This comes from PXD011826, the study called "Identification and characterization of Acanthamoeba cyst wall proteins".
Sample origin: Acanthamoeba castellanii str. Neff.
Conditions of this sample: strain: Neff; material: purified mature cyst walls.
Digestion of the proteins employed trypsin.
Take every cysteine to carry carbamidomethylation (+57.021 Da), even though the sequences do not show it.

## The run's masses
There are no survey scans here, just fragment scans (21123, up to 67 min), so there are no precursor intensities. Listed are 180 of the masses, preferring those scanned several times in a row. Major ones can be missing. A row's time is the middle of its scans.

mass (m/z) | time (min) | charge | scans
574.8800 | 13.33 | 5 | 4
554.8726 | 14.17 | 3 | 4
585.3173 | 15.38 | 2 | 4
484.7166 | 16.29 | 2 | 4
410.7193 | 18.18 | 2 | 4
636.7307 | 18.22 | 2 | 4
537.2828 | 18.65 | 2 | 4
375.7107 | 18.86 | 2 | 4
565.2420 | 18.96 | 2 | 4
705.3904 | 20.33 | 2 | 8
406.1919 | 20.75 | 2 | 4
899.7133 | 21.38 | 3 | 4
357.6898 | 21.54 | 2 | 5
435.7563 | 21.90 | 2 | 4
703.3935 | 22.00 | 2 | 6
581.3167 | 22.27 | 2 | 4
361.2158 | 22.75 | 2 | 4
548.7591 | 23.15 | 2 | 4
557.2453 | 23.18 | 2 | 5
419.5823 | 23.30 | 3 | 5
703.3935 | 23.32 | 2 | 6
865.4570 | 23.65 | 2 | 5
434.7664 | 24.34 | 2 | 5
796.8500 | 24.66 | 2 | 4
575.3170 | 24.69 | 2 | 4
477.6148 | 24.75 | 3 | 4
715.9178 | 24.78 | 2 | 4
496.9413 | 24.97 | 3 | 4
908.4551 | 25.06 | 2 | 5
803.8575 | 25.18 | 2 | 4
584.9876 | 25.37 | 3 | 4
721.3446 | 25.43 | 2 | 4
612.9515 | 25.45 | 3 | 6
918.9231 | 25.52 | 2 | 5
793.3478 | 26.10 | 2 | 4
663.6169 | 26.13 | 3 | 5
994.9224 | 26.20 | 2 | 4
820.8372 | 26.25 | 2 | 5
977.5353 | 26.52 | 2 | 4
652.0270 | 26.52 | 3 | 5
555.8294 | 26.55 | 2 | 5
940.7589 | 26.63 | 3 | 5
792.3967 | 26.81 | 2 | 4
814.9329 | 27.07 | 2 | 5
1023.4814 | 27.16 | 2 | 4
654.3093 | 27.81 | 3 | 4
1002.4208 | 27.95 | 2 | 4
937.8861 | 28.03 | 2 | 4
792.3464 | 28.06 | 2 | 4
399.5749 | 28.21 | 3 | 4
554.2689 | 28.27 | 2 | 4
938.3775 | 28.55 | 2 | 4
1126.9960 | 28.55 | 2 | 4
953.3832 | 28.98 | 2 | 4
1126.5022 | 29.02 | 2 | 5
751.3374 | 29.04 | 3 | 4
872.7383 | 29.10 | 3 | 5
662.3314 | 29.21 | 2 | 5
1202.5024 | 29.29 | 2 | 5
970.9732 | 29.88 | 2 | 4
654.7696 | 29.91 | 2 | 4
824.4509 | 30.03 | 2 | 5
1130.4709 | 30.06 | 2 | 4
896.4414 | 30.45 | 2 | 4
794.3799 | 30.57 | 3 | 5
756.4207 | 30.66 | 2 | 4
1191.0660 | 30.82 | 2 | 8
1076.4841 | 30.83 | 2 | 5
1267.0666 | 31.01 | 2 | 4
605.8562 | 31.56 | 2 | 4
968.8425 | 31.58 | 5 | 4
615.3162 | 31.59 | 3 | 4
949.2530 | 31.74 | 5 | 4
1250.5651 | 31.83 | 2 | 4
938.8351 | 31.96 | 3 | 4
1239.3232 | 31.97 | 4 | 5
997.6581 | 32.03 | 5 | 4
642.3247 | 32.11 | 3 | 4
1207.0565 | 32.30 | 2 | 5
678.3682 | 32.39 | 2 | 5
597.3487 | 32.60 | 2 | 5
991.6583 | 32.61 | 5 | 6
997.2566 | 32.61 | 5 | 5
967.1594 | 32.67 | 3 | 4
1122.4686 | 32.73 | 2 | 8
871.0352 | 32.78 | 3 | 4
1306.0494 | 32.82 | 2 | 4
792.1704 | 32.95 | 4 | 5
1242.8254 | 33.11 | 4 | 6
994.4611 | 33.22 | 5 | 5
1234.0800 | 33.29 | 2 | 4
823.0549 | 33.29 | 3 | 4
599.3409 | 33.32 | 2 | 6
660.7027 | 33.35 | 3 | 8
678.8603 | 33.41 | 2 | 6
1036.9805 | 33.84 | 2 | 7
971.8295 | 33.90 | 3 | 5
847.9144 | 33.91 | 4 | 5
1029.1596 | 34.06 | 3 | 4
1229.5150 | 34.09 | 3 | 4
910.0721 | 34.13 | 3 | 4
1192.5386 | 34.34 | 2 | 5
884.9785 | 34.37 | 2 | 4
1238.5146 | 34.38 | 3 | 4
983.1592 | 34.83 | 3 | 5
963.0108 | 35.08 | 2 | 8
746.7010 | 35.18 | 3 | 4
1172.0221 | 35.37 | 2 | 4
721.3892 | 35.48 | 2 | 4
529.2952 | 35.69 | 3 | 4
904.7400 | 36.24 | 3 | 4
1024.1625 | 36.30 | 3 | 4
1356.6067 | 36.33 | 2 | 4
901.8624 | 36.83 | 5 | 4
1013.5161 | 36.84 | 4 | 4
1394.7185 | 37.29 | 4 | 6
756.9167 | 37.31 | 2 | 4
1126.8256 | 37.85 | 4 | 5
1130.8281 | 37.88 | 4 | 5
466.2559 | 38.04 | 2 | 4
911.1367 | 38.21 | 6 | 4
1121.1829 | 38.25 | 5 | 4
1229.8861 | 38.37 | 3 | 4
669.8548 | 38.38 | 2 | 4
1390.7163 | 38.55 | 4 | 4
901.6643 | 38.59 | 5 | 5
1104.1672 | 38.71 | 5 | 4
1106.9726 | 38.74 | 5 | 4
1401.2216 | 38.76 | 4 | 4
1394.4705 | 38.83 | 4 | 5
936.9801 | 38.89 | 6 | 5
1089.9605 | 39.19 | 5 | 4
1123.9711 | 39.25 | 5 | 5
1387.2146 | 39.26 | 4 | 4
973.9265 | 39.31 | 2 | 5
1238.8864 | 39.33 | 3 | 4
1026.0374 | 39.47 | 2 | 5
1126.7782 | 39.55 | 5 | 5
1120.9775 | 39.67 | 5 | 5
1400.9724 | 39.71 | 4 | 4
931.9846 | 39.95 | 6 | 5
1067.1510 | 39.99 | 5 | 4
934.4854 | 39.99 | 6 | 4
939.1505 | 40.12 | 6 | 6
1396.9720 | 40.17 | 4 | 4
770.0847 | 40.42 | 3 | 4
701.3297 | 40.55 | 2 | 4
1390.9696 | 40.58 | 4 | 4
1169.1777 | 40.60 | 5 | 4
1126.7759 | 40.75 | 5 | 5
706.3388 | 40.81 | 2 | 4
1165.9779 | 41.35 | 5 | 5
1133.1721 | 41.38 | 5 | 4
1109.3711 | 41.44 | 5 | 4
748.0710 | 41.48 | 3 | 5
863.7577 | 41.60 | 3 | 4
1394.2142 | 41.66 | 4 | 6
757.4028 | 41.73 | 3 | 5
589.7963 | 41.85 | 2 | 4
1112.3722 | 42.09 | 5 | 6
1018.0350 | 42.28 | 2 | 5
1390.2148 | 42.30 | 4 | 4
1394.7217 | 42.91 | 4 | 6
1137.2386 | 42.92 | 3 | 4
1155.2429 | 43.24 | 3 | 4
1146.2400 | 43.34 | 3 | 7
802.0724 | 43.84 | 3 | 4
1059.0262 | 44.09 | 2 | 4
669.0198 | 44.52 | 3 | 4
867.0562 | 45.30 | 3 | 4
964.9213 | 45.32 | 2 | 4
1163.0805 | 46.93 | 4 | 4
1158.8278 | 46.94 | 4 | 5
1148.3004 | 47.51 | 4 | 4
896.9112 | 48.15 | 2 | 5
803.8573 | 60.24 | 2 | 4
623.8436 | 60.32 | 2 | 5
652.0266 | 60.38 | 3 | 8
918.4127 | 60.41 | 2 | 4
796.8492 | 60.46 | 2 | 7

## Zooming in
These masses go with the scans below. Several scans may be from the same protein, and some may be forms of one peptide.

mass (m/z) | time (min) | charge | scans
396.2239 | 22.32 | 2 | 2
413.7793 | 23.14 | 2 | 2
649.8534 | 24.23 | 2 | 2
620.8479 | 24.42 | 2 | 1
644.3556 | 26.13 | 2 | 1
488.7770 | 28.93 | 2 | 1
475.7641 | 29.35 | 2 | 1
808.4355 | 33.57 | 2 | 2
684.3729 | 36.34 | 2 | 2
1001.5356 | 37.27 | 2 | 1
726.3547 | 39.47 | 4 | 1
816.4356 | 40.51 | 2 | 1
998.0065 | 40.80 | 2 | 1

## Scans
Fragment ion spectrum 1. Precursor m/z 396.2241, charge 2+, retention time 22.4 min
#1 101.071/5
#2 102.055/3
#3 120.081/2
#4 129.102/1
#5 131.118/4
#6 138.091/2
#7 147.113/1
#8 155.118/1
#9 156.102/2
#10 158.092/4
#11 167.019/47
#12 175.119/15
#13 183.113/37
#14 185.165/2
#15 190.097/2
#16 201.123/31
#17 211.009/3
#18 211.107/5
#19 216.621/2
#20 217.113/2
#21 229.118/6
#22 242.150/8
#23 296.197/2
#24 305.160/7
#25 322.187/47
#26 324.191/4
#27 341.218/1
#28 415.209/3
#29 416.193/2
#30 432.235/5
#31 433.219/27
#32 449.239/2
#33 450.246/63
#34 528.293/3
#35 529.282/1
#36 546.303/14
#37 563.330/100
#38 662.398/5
Top candidate: VELGAFR
Confidence in the match: 0.45
Next best: EVLGAFR 0.40; none of these 0.15
These differ by one swap of neighbours.
Protein: Signalosome complex protein (ACA1_074760, L8HEE3), if the peptide is right
Interpreted peaks under the best match: [(175.119, "y1+"), (322.187, "y2+"), (450.246, "y4+"), (563.330, "y5+"), (229.118, "b2+"), (158.092, "y1-NH3+"), (305.160, "y2-NH3+"), (432.235, "y4-H2O+"), (433.219, "y4-NH3+"), (217.113, "y4-NH3++"), (546.303, "y5-NH3+"), (211.107, "b2-H2O+"), (324.191, "b3-H2O+"), (201.123, "a2+"), (242.150, "internal LGA"), (102.055, "immonium E"), (120.081, "immonium F")]

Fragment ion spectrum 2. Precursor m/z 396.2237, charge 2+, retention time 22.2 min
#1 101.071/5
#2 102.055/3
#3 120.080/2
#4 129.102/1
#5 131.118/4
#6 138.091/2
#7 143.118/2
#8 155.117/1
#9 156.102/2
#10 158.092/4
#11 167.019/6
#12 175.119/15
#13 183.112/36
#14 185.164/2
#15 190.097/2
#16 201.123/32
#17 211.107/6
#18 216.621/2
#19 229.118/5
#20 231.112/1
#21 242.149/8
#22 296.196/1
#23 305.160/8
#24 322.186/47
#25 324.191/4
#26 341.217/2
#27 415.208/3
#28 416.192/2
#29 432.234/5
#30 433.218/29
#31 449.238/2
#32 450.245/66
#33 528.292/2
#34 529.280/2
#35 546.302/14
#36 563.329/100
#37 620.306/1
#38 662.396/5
Top candidate: VELGAFR
Confidence in the match: 0.45
Next best: EVLGAFR 0.45
These differ by one swap of neighbours.
Protein: Signalosome complex protein (ACA1_074760, L8HEE3), if the peptide is right
Interpreted peaks under the best match: [(175.119, "y1+"), (322.186, "y2+"), (450.245, "y4+"), (563.329, "y5+"), (229.118, "b2+"), (158.092, "y1-NH3+"), (305.160, "y2-NH3+"), (432.234, "y4-H2O+"), (433.218, "y4-NH3+"), (546.302, "y5-NH3+"), (211.107, "b2-H2O+"), (324.191, "b3-H2O+"), (201.123, "a2+"), (242.149, "internal LGA"), (102.055, "immonium E"), (120.080, "immonium F")]

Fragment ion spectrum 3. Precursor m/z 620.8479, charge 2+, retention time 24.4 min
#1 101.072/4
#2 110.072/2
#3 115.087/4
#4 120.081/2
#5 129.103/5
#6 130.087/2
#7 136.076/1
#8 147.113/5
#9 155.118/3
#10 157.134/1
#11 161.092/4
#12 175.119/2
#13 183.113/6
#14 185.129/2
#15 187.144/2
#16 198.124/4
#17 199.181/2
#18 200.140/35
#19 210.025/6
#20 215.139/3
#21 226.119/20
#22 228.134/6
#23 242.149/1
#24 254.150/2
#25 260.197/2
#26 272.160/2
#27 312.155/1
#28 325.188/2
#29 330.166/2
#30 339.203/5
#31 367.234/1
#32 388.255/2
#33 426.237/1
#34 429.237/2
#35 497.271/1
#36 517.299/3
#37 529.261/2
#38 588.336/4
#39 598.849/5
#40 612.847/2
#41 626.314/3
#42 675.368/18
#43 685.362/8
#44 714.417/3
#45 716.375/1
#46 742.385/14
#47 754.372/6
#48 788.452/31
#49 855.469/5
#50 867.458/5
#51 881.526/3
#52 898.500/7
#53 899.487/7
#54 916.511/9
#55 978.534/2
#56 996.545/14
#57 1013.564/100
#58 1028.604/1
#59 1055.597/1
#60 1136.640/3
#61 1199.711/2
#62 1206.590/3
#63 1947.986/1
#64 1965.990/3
Top candidate: NLPQLSAEQIK
Confidence in the match: 0.99
Protein: Carbohydrate binding domain cbm49 protein (ACA1_157520, L8HA05)
Interpreted peaks: [(147.113, "y1+"), (260.197, "y2+"), (388.255, "y3+"), (517.299, "y4+"), (588.336, "y5+"), (675.368, "y6+"), (788.452, "y7+"), (916.511, "y8+"), (1013.564, "y9+"), (228.134, "b2+"), (325.188, "b3+"), (129.103, "y1-H2O+"), (130.087, "y1-NH3+"), (898.500, "y8-H2O+"), (899.487, "y8-NH3+"), (996.545, "y9-NH3+"), (200.140, "a2+"), (198.124, "internal PQ-CO"), (226.119, "internal PQ"), (242.149, "internal QL"), (254.150, "internal LSA-H2O"), (272.160, "internal LSA"), (339.203, "internal LPQ"), (426.237, "internal PQLS"), (497.271, "internal PQLSA"), (626.314, "internal PQLSAE"), (101.072, "immonium Q")]

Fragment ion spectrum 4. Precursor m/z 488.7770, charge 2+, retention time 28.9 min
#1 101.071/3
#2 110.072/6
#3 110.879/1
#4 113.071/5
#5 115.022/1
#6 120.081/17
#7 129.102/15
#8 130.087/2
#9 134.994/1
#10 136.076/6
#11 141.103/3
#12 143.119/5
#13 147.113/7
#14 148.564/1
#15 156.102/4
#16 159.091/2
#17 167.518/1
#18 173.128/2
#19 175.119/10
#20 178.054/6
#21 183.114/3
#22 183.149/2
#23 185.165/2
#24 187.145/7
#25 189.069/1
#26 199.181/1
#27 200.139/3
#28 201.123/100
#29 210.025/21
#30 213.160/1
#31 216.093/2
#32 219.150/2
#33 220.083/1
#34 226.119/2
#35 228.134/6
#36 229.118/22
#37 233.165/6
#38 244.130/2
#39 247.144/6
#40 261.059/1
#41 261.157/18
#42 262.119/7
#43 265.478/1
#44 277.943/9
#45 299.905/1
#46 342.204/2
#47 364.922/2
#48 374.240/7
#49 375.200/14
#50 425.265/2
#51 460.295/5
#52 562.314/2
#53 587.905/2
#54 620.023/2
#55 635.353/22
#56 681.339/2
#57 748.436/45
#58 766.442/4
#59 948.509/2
Top candidate: DILFNINK
Confidence in the match: 0.98
Protein: Signalosome complex protein (ACA1_074760, L8HEE3)
Interpreted peaks: [(147.113, "y1+"), (261.157, "y2+"), (374.240, "y3+"), (635.353, "y5+"), (748.436, "y6+"), (229.118, "b2+"), (342.204, "b3+"), (129.102, "y1-H2O+"), (130.087, "y1-NH3+"), (244.130, "y2-NH3+"), (201.123, "a2+"), (200.139, "internal NI-CO"), (228.134, "internal NI"), (262.119, "internal FN"), (375.200, "internal LFN"), (120.081, "immonium F")]

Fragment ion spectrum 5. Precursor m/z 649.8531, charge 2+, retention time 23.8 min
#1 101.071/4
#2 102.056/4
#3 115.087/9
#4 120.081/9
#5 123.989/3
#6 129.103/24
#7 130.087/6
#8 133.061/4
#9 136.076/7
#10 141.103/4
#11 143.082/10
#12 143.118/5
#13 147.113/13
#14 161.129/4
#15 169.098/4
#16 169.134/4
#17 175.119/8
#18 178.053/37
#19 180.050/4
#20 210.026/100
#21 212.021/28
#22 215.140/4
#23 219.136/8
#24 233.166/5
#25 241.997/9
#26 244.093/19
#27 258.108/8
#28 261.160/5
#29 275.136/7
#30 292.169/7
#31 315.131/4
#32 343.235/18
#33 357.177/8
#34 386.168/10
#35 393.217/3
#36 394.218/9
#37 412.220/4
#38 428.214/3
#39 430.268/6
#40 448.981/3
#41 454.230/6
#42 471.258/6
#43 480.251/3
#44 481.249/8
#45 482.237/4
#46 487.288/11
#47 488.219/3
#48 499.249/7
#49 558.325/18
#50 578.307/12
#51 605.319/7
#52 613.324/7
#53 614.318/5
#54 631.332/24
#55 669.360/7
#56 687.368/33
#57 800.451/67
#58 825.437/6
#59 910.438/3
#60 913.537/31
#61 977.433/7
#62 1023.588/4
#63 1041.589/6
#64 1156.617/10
Top candidate: AADQLLEAGSPVK
Confidence in the match: 0.99
Protein: Protein disulfide-isomerase (ACA1_374090, L8GH71)
Interpreted peaks: [(147.113, "y1+"), (343.235, "y3+"), (430.268, "y4+"), (487.288, "y5+"), (558.325, "y6+"), (687.368, "y7+"), (800.451, "y8+"), (913.537, "y9+"), (1041.589, "y10+"), (1156.617, "y11+"), (143.082, "b2+"), (258.108, "b3+"), (386.168, "b4+"), (499.249, "b5+"), (129.103, "y1-H2O+"), (130.087, "y1-NH3+"), (669.360, "y7-H2O+"), (1023.588, "y10-H2O+"), (115.087, "a2+"), (471.258, "a5+"), (315.131, "internal ADQ"), (357.177, "internal DQL"), (428.214, "internal ADQL"), (101.071, "immonium Q"), (102.056, "immonium E")]

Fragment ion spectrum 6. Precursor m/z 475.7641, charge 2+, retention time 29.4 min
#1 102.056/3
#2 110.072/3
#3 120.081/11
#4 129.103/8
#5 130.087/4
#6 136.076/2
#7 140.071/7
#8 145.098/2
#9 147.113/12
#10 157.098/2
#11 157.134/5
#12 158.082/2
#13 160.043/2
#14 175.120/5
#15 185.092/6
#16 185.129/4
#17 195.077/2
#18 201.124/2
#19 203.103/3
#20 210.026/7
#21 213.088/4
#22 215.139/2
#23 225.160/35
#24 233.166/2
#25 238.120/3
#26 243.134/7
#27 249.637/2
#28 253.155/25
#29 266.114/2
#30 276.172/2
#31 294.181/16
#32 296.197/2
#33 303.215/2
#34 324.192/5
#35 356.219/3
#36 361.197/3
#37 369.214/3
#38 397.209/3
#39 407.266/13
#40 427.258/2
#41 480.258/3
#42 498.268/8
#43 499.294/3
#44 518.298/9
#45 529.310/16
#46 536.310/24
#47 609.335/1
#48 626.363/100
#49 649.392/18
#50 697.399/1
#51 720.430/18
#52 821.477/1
Top candidate: ETALELFK
Confidence in the match: 0.99
Protein: threonine--tRNA ligase (ACA1_315800, L8HBI5)
Interpreted peaks: [(147.113, "y1+"), (294.181, "y2+"), (407.266, "y3+"), (536.310, "y4+"), (649.392, "y5+"), (720.430, "y6+"), (821.477, "y7+"), (129.103, "y1-H2O+"), (130.087, "y1-NH3+"), (276.172, "y2-H2O+"), (518.298, "y4-H2O+"), (213.088, "b2-H2O+"), (397.209, "b4-H2O+"), (102.056, "a1+"), (203.103, "a2+"), (356.219, "internal LEL"), (427.258, "internal ALEL"), (120.081, "immonium F")]

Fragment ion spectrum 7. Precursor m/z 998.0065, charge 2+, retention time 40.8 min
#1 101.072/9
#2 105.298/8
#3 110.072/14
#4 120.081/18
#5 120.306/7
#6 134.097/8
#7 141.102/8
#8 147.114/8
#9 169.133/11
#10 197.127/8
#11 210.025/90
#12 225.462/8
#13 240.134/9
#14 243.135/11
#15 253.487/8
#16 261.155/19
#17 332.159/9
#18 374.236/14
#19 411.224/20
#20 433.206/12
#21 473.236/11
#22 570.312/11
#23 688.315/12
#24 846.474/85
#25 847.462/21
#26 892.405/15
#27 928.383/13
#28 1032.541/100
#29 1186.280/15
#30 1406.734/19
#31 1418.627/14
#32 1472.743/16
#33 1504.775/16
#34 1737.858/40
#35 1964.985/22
Top candidate: ASVPSFTCIWPFEVINK
Confidence in the match: 0.90
Protein: Carbohydrate binding domain cbm49 protein (ACA1_157520, L8HA05)
Interpreted peaks: [(147.114, "y1+"), (261.155, "y2+"), (374.236, "y3+"), (846.474, "y7+"), (1032.541, "y8+"), (1406.734, "y11+"), (1737.858, "y14+"), (240.134, "b3-H2O+"), (169.133, "internal VP-CO"), (197.127, "internal VP"), (332.159, "internal PSF"), (433.206, "internal PSFT"), (473.236, "internal PFEV"), (120.081, "immonium F")]

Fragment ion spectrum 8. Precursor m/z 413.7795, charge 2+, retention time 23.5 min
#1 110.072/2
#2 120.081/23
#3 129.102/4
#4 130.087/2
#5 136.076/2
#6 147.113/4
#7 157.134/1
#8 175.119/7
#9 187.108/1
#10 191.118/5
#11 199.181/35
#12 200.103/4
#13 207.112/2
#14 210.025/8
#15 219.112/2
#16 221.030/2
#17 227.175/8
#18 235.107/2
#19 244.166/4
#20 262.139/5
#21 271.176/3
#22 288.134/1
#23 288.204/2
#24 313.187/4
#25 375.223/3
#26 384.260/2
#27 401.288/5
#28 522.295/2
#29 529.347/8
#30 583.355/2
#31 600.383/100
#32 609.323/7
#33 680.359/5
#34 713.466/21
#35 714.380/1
Top candidate: IIAQIIR
Confidence in the match: 0.95
Protein: threonine--tRNA ligase (ACA1_315800, L8HBI5)
Interpreted peaks: [(175.119, "y1+"), (288.204, "y2+"), (401.288, "y3+"), (529.347, "y4+"), (600.383, "y5+"), (713.466, "y6+"), (227.175, "b2+"), (271.176, "y2-NH3+"), (384.260, "y3-NH3+"), (583.355, "y5-NH3+"), (199.181, "a2+"), (200.103, "internal AQ"), (313.187, "internal IAQ")]

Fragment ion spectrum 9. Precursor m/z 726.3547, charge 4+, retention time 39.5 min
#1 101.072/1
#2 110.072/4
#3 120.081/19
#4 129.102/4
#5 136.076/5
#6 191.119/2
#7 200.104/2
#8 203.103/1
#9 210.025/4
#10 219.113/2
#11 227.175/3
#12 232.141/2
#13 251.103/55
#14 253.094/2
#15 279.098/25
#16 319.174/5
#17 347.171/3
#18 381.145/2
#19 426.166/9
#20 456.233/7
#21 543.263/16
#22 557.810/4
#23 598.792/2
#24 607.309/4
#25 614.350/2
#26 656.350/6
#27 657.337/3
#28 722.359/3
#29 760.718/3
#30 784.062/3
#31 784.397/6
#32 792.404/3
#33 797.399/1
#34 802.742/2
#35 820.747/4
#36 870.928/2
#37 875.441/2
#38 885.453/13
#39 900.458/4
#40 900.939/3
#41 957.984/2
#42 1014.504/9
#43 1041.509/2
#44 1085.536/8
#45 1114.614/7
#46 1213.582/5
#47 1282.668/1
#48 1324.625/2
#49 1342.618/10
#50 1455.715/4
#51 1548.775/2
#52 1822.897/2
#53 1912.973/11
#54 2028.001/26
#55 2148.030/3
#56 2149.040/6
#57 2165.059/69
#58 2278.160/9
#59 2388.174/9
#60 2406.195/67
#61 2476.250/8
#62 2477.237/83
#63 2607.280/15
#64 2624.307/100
Top candidate: DYFAGAIHDLSEKLEQAETQLSHSGR
Confidence in the match: 0.99
Protein: Signalosome complex protein (ACA1_074760, L8HEE3)
Interpreted peaks: [(232.141, "y2+"), (319.174, "y3+"), (456.233, "y4+"), (543.263, "y5+"), (656.350, "y6+"), (784.397, "y7+"), (885.453, "y8+"), (1014.504, "y9+"), (1085.536, "y10+"), (1213.582, "y11+"), (607.309, "y11++"), (1342.618, "y12+"), (1455.715, "y13+"), (792.404, "y14++"), (900.458, "y16++"), (1912.973, "y17+"), (2028.001, "y18+"), (2165.059, "y19+"), (722.359, "y19+++"), (2278.160, "y20+"), (2406.195, "y22+"), (802.742, "y22+++"), (2477.237, "y23+"), (2624.307, "y24+"), (875.441, "y24+++"), (279.098, "b2+"), (426.166, "b3+"), (598.792, "y11-NH3++"), (1324.625, "y12-H2O+"), (2148.030, "y19-NH3+"), (2388.174, "y22-H2O+"), (2607.280, "y24-NH3+"), (900.939, "b16-NH3++"), (251.103, "a2+"), (191.119, "internal FA-CO"), (200.104, "internal QA"), (219.113, "internal FA"), (253.094, "internal HD"), (347.171, "internal FAGA"), (101.072, "immonium Q"), (110.072, "immonium H"), (120.081, "immonium F"), (136.076, "immonium Y"), (2149.040, "y19-NH3+ isotope")]

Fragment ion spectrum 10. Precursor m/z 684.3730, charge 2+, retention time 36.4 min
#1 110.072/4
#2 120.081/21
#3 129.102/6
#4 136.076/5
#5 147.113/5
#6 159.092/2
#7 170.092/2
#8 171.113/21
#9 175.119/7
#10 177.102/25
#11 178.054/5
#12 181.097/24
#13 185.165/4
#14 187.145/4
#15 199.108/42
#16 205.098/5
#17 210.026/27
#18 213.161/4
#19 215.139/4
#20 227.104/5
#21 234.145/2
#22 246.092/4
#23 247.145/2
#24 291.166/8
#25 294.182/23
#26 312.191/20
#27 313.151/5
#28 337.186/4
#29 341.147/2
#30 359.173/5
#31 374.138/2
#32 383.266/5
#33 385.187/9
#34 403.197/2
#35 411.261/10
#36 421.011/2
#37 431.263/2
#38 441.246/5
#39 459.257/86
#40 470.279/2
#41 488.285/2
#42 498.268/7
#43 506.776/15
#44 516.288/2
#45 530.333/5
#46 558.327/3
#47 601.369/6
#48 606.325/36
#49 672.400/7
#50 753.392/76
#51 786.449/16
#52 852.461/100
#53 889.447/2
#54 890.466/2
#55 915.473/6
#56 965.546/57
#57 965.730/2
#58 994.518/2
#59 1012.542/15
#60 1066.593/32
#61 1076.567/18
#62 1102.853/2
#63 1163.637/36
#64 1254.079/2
Top candidate: GFPTIVFFPAGSK
Confidence in the match: 0.99
Protein: Protein disulfide-isomerase (ACA1_374090, L8GH71)
Interpreted peaks: [(147.113, "y1+"), (234.145, "y2+"), (291.166, "y3+"), (459.257, "y5+"), (606.325, "y6+"), (753.392, "y7+"), (852.461, "y8+"), (965.546, "y9+"), (1066.593, "y10+"), (1163.637, "y11+"), (205.098, "b2+"), (403.197, "b4+"), (516.288, "b5+"), (129.102, "y1-H2O+"), (441.246, "y5-H2O+"), (385.187, "b4-H2O+"), (498.268, "b5-H2O+"), (177.102, "a2+"), (488.285, "a5+"), (171.113, "internal PT-CO"), (181.097, "internal PT-H2O"), (185.165, "internal IV-CO"), (187.145, "internal TI-CO"), (199.108, "internal PT"), (213.161, "internal IV"), (215.139, "internal TI"), (247.145, "internal VF"), (294.182, "internal PTI-H2O"), (312.191, "internal PTI"), (313.151, "internal PAGS"), (411.261, "internal PTIV"), (558.327, "internal PTIVF"), (120.081, "immonium F")]

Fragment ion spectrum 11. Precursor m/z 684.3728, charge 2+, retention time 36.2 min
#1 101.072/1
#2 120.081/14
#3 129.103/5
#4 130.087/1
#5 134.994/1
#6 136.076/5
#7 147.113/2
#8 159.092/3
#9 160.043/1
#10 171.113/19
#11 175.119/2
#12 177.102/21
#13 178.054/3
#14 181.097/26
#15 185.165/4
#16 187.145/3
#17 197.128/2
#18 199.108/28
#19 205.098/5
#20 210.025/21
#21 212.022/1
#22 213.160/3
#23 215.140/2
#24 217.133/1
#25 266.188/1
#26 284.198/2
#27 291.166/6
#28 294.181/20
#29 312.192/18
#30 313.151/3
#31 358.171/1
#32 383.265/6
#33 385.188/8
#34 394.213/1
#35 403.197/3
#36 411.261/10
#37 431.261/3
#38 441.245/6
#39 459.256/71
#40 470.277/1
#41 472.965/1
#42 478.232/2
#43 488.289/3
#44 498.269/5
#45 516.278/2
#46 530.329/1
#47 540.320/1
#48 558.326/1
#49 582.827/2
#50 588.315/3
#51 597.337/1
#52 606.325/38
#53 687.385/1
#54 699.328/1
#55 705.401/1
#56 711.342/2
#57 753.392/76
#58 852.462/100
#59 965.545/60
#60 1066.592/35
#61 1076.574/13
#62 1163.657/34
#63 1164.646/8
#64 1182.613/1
Same precursor as scan 10 and at about the same time. Recurring here: that scan's y1+, y3+, y5+, y6+, y7+, y8+, y9+ and y10+.
Top candidate: GFPTIVFFPAGSK
Confidence in the match: 0.99
Protein: Protein disulfide-isomerase (ACA1_374090, L8GH71)
Interpreted peaks: [(147.113, "y1+"), (291.166, "y3+"), (459.256, "y5+"), (606.325, "y6+"), (753.392, "y7+"), (852.462, "y8+"), (965.545, "y9+"), (1066.592, "y10+"), (205.098, "b2+"), (403.197, "b4+"), (516.278, "b5+"), (129.103, "y1-H2O+"), (130.087, "y1-NH3+"), (441.245, "y5-H2O+"), (588.315, "y6-H2O+"), (385.188, "b4-H2O+"), (498.269, "b5-H2O+"), (597.337, "b6-H2O+"), (177.102, "a2+"), (488.289, "a5+"), (171.113, "internal PT-CO"), (181.097, "internal PT-H2O"), (185.165, "internal IV-CO"), (187.145, "internal TI-CO"), (197.128, "internal TI-H2O"), (199.108, "internal PT"), (213.160, "internal IV"), (215.140, "internal TI"), (294.181, "internal PTI-H2O"), (312.192, "internal PTI"), (313.151, "internal PAGS"), (394.213, "internal VFF"), (411.261, "internal PTIV"), (558.326, "internal PTIVF"), (705.401, "internal PTIVFF"), (120.081, "immonium F")]

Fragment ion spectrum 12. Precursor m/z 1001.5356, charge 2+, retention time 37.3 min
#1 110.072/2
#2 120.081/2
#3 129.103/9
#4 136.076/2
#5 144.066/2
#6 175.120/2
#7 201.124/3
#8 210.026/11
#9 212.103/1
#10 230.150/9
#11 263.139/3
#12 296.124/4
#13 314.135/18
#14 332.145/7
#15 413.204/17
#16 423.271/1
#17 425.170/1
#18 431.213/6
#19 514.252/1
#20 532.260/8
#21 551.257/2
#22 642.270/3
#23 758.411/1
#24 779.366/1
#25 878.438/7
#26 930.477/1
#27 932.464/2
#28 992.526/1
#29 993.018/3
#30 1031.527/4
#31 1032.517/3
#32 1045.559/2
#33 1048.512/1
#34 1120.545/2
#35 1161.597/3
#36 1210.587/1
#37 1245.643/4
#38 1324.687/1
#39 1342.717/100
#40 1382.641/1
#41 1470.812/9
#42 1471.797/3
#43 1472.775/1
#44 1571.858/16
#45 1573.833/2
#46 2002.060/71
Top candidate: (ac)-TSTVTKPTLTYFNLFAR
Confidence in the match: 0.99
Protein: Glutathione transferase family protein (ACA1_354480, L8GCV3)
Interpreted peaks: [(175.120, "y1+"), (930.477, "y7+"), (1031.527, "y8+"), (1245.643, "y10+"), (1342.717, "y11+"), (1470.812, "y12+"), (1571.858, "y13+"), (144.066, "b1+"), (332.145, "b3+"), (431.213, "b4+"), (532.260, "b5+"), (1324.687, "y11-H2O+"), (314.135, "b3-H2O+"), (413.204, "b4-H2O+"), (514.252, "b5-H2O+"), (992.526, "precursor-H2O++"), (993.018, "precursor-NH3++"), (2002.060, "precursor+"), (201.124, "internal TV"), (230.150, "internal TK"), (120.081, "immonium F"), (136.076, "immonium Y")]

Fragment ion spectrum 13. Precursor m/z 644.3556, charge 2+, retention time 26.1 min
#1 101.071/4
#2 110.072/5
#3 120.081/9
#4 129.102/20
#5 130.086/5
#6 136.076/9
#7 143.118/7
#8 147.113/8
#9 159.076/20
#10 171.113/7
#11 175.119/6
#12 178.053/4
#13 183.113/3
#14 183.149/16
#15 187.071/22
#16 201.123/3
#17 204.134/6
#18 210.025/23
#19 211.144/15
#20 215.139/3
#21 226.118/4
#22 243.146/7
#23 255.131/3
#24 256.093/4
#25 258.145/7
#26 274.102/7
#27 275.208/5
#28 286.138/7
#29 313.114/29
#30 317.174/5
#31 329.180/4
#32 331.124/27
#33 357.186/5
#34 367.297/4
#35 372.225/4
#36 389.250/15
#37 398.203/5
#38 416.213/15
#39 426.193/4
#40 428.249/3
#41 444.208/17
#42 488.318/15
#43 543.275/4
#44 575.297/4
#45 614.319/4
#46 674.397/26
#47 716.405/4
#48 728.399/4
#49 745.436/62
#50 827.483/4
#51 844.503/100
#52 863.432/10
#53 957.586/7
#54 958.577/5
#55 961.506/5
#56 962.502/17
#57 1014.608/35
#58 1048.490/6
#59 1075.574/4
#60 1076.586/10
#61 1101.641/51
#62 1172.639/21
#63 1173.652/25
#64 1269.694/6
Top candidate: DASGIVAWVNKK
Confidence in the match: 0.99
Protein: Protein disulfide-isomerase (ACA1_374090, L8GH71)
Interpreted peaks: [(147.113, "y1+"), (275.208, "y2+"), (389.250, "y3+"), (488.318, "y4+"), (674.397, "y5+"), (745.436, "y6+"), (844.503, "y7+"), (957.586, "y8+"), (1014.608, "y9+"), (1101.641, "y10+"), (187.071, "b2+"), (274.102, "b3+"), (331.124, "b4+"), (444.208, "b5+"), (543.275, "b6+"), (614.319, "b7+"), (129.102, "y1-H2O+"), (130.086, "y1-NH3+"), (372.225, "y3-NH3+"), (827.483, "y7-NH3+"), (256.093, "b3-H2O+"), (313.114, "b4-H2O+"), (159.076, "a2+"), (416.213, "a5+"), (143.118, "internal GI-CO"), (171.113, "internal GI"), (243.146, "internal NK"), (258.145, "internal SGI"), (329.180, "internal ASGI")]

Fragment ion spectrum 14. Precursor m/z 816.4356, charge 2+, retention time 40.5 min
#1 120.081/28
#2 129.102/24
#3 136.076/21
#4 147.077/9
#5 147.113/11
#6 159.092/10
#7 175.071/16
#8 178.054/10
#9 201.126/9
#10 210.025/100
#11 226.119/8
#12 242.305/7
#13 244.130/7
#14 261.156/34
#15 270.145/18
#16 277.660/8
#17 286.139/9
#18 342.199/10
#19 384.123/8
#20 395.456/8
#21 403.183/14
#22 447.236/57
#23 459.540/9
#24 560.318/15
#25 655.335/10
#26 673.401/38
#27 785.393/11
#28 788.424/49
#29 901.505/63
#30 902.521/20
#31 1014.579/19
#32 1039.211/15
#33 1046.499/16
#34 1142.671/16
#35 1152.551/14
Top candidate: SSLDSQLLDLLWNK
Confidence in the match: 0.99
Protein: Signalosome complex protein (ACA1_074760, L8HEE3)
Interpreted peaks: [(147.113, "y1+"), (261.156, "y2+"), (447.236, "y3+"), (560.318, "y4+"), (673.401, "y5+"), (788.424, "y6+"), (901.505, "y7+"), (1014.579, "y8+"), (1142.671, "y9+"), (175.071, "b2+"), (403.183, "b4+"), (129.102, "y1-H2O+"), (244.130, "y2-NH3+"), (270.145, "b3-H2O+"), (147.077, "a2+"), (159.092, "immonium W")]

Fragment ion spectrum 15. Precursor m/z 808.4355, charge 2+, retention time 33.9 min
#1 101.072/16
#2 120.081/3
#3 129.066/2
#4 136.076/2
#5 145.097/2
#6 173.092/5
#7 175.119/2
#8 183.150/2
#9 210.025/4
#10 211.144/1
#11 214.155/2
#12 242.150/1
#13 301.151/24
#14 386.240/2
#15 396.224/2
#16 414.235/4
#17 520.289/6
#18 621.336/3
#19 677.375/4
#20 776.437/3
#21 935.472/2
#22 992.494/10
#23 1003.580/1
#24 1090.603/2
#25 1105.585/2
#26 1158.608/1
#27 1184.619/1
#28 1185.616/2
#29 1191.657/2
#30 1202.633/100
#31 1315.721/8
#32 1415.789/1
Top candidate: TAQIPIGQWTPFTR
Confidence in the match: 0.99
Protein: C2 domain containing protein (ACA1_071990, L8HED5)
Interpreted peaks: [(175.119, "y1+"), (520.289, "y4+"), (621.336, "y5+"), (935.472, "y7+"), (992.494, "y8+"), (1105.585, "y9+"), (1202.633, "y10+"), (1315.721, "y11+"), (173.092, "b2+"), (301.151, "b3+"), (414.235, "b4+"), (1184.619, "y10-H2O+"), (1185.616, "y10-NH3+"), (396.224, "b4-H2O+"), (145.097, "a2+"), (386.240, "a4+"), (183.150, "internal IP-CO"), (211.144, "internal IP"), (214.155, "internal QI-CO"), (242.150, "internal QI"), (101.072, "immonium Q"), (120.081, "immonium F")]

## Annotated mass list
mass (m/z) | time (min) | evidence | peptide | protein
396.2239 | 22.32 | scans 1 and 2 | VELGAFR (only a guess) | Signalosome complex protein (L8HEE3), if the peptide is right
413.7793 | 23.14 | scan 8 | IIAQIIR | threonine--tRNA ligase (L8HBI5)
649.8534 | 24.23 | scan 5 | AADQLLEAGSPVK | Protein disulfide-isomerase (L8GH71)
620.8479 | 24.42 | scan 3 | NLPQLSAEQIK | Carbohydrate binding domain cbm49 protein (L8HA05)
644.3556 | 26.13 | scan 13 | DASGIVAWVNKK | Protein disulfide-isomerase (L8GH71)
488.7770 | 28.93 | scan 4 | DILFNINK | Signalosome complex protein (L8HEE3)
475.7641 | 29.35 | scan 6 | ETALELFK | threonine--tRNA ligase (L8HBI5)
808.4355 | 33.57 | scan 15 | TAQIPIGQWTPFTR | C2 domain containing protein (L8HED5)
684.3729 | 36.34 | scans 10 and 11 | GFPTIVFFPAGSK | Protein disulfide-isomerase (L8GH71)
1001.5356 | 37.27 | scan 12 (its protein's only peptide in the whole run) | (ac)-TSTVTKPTLTYFNLFAR | Glutathione transferase family protein (L8GCV3) (rests on one peptide)
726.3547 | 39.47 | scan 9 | DYFAGAIHDLSEKLEQAETQLSHSGR | Signalosome complex protein (L8HEE3)
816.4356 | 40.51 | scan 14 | SSLDSQLLDLLWNK | Signalosome complex protein (L8HEE3)
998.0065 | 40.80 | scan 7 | ASVPSFTCIWPFEVINK | Carbohydrate binding domain cbm49 protein (L8HA05)

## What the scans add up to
- Scans 3 and 7: 2 peptides of Carbohydrate binding domain cbm49 protein (ACA1_157520, L8HA05). These scans cover residues 168-178 and 351-367 of its 445 residues.
- Scans 4, 9 and 14: 3 peptides of Signalosome complex protein (ACA1_074760, L8HEE3). These scans cover residues 229-242, 258-283 and 324-331 of its 342 residues. Scans 1 and 2 may belong here too.
- Scans 5, 10, 11 and 13: 3 peptides of Protein disulfide-isomerase (ACA1_374090, L8GH71). These scans cover residues 64-76, 116-127 and 429-441 of its 482 residues.
- Scans 6 and 8: 2 peptides of threonine--tRNA ligase (ACA1_315800, L8HBI5). These scans cover residues 191-197 and 210-217 of its 705 residues.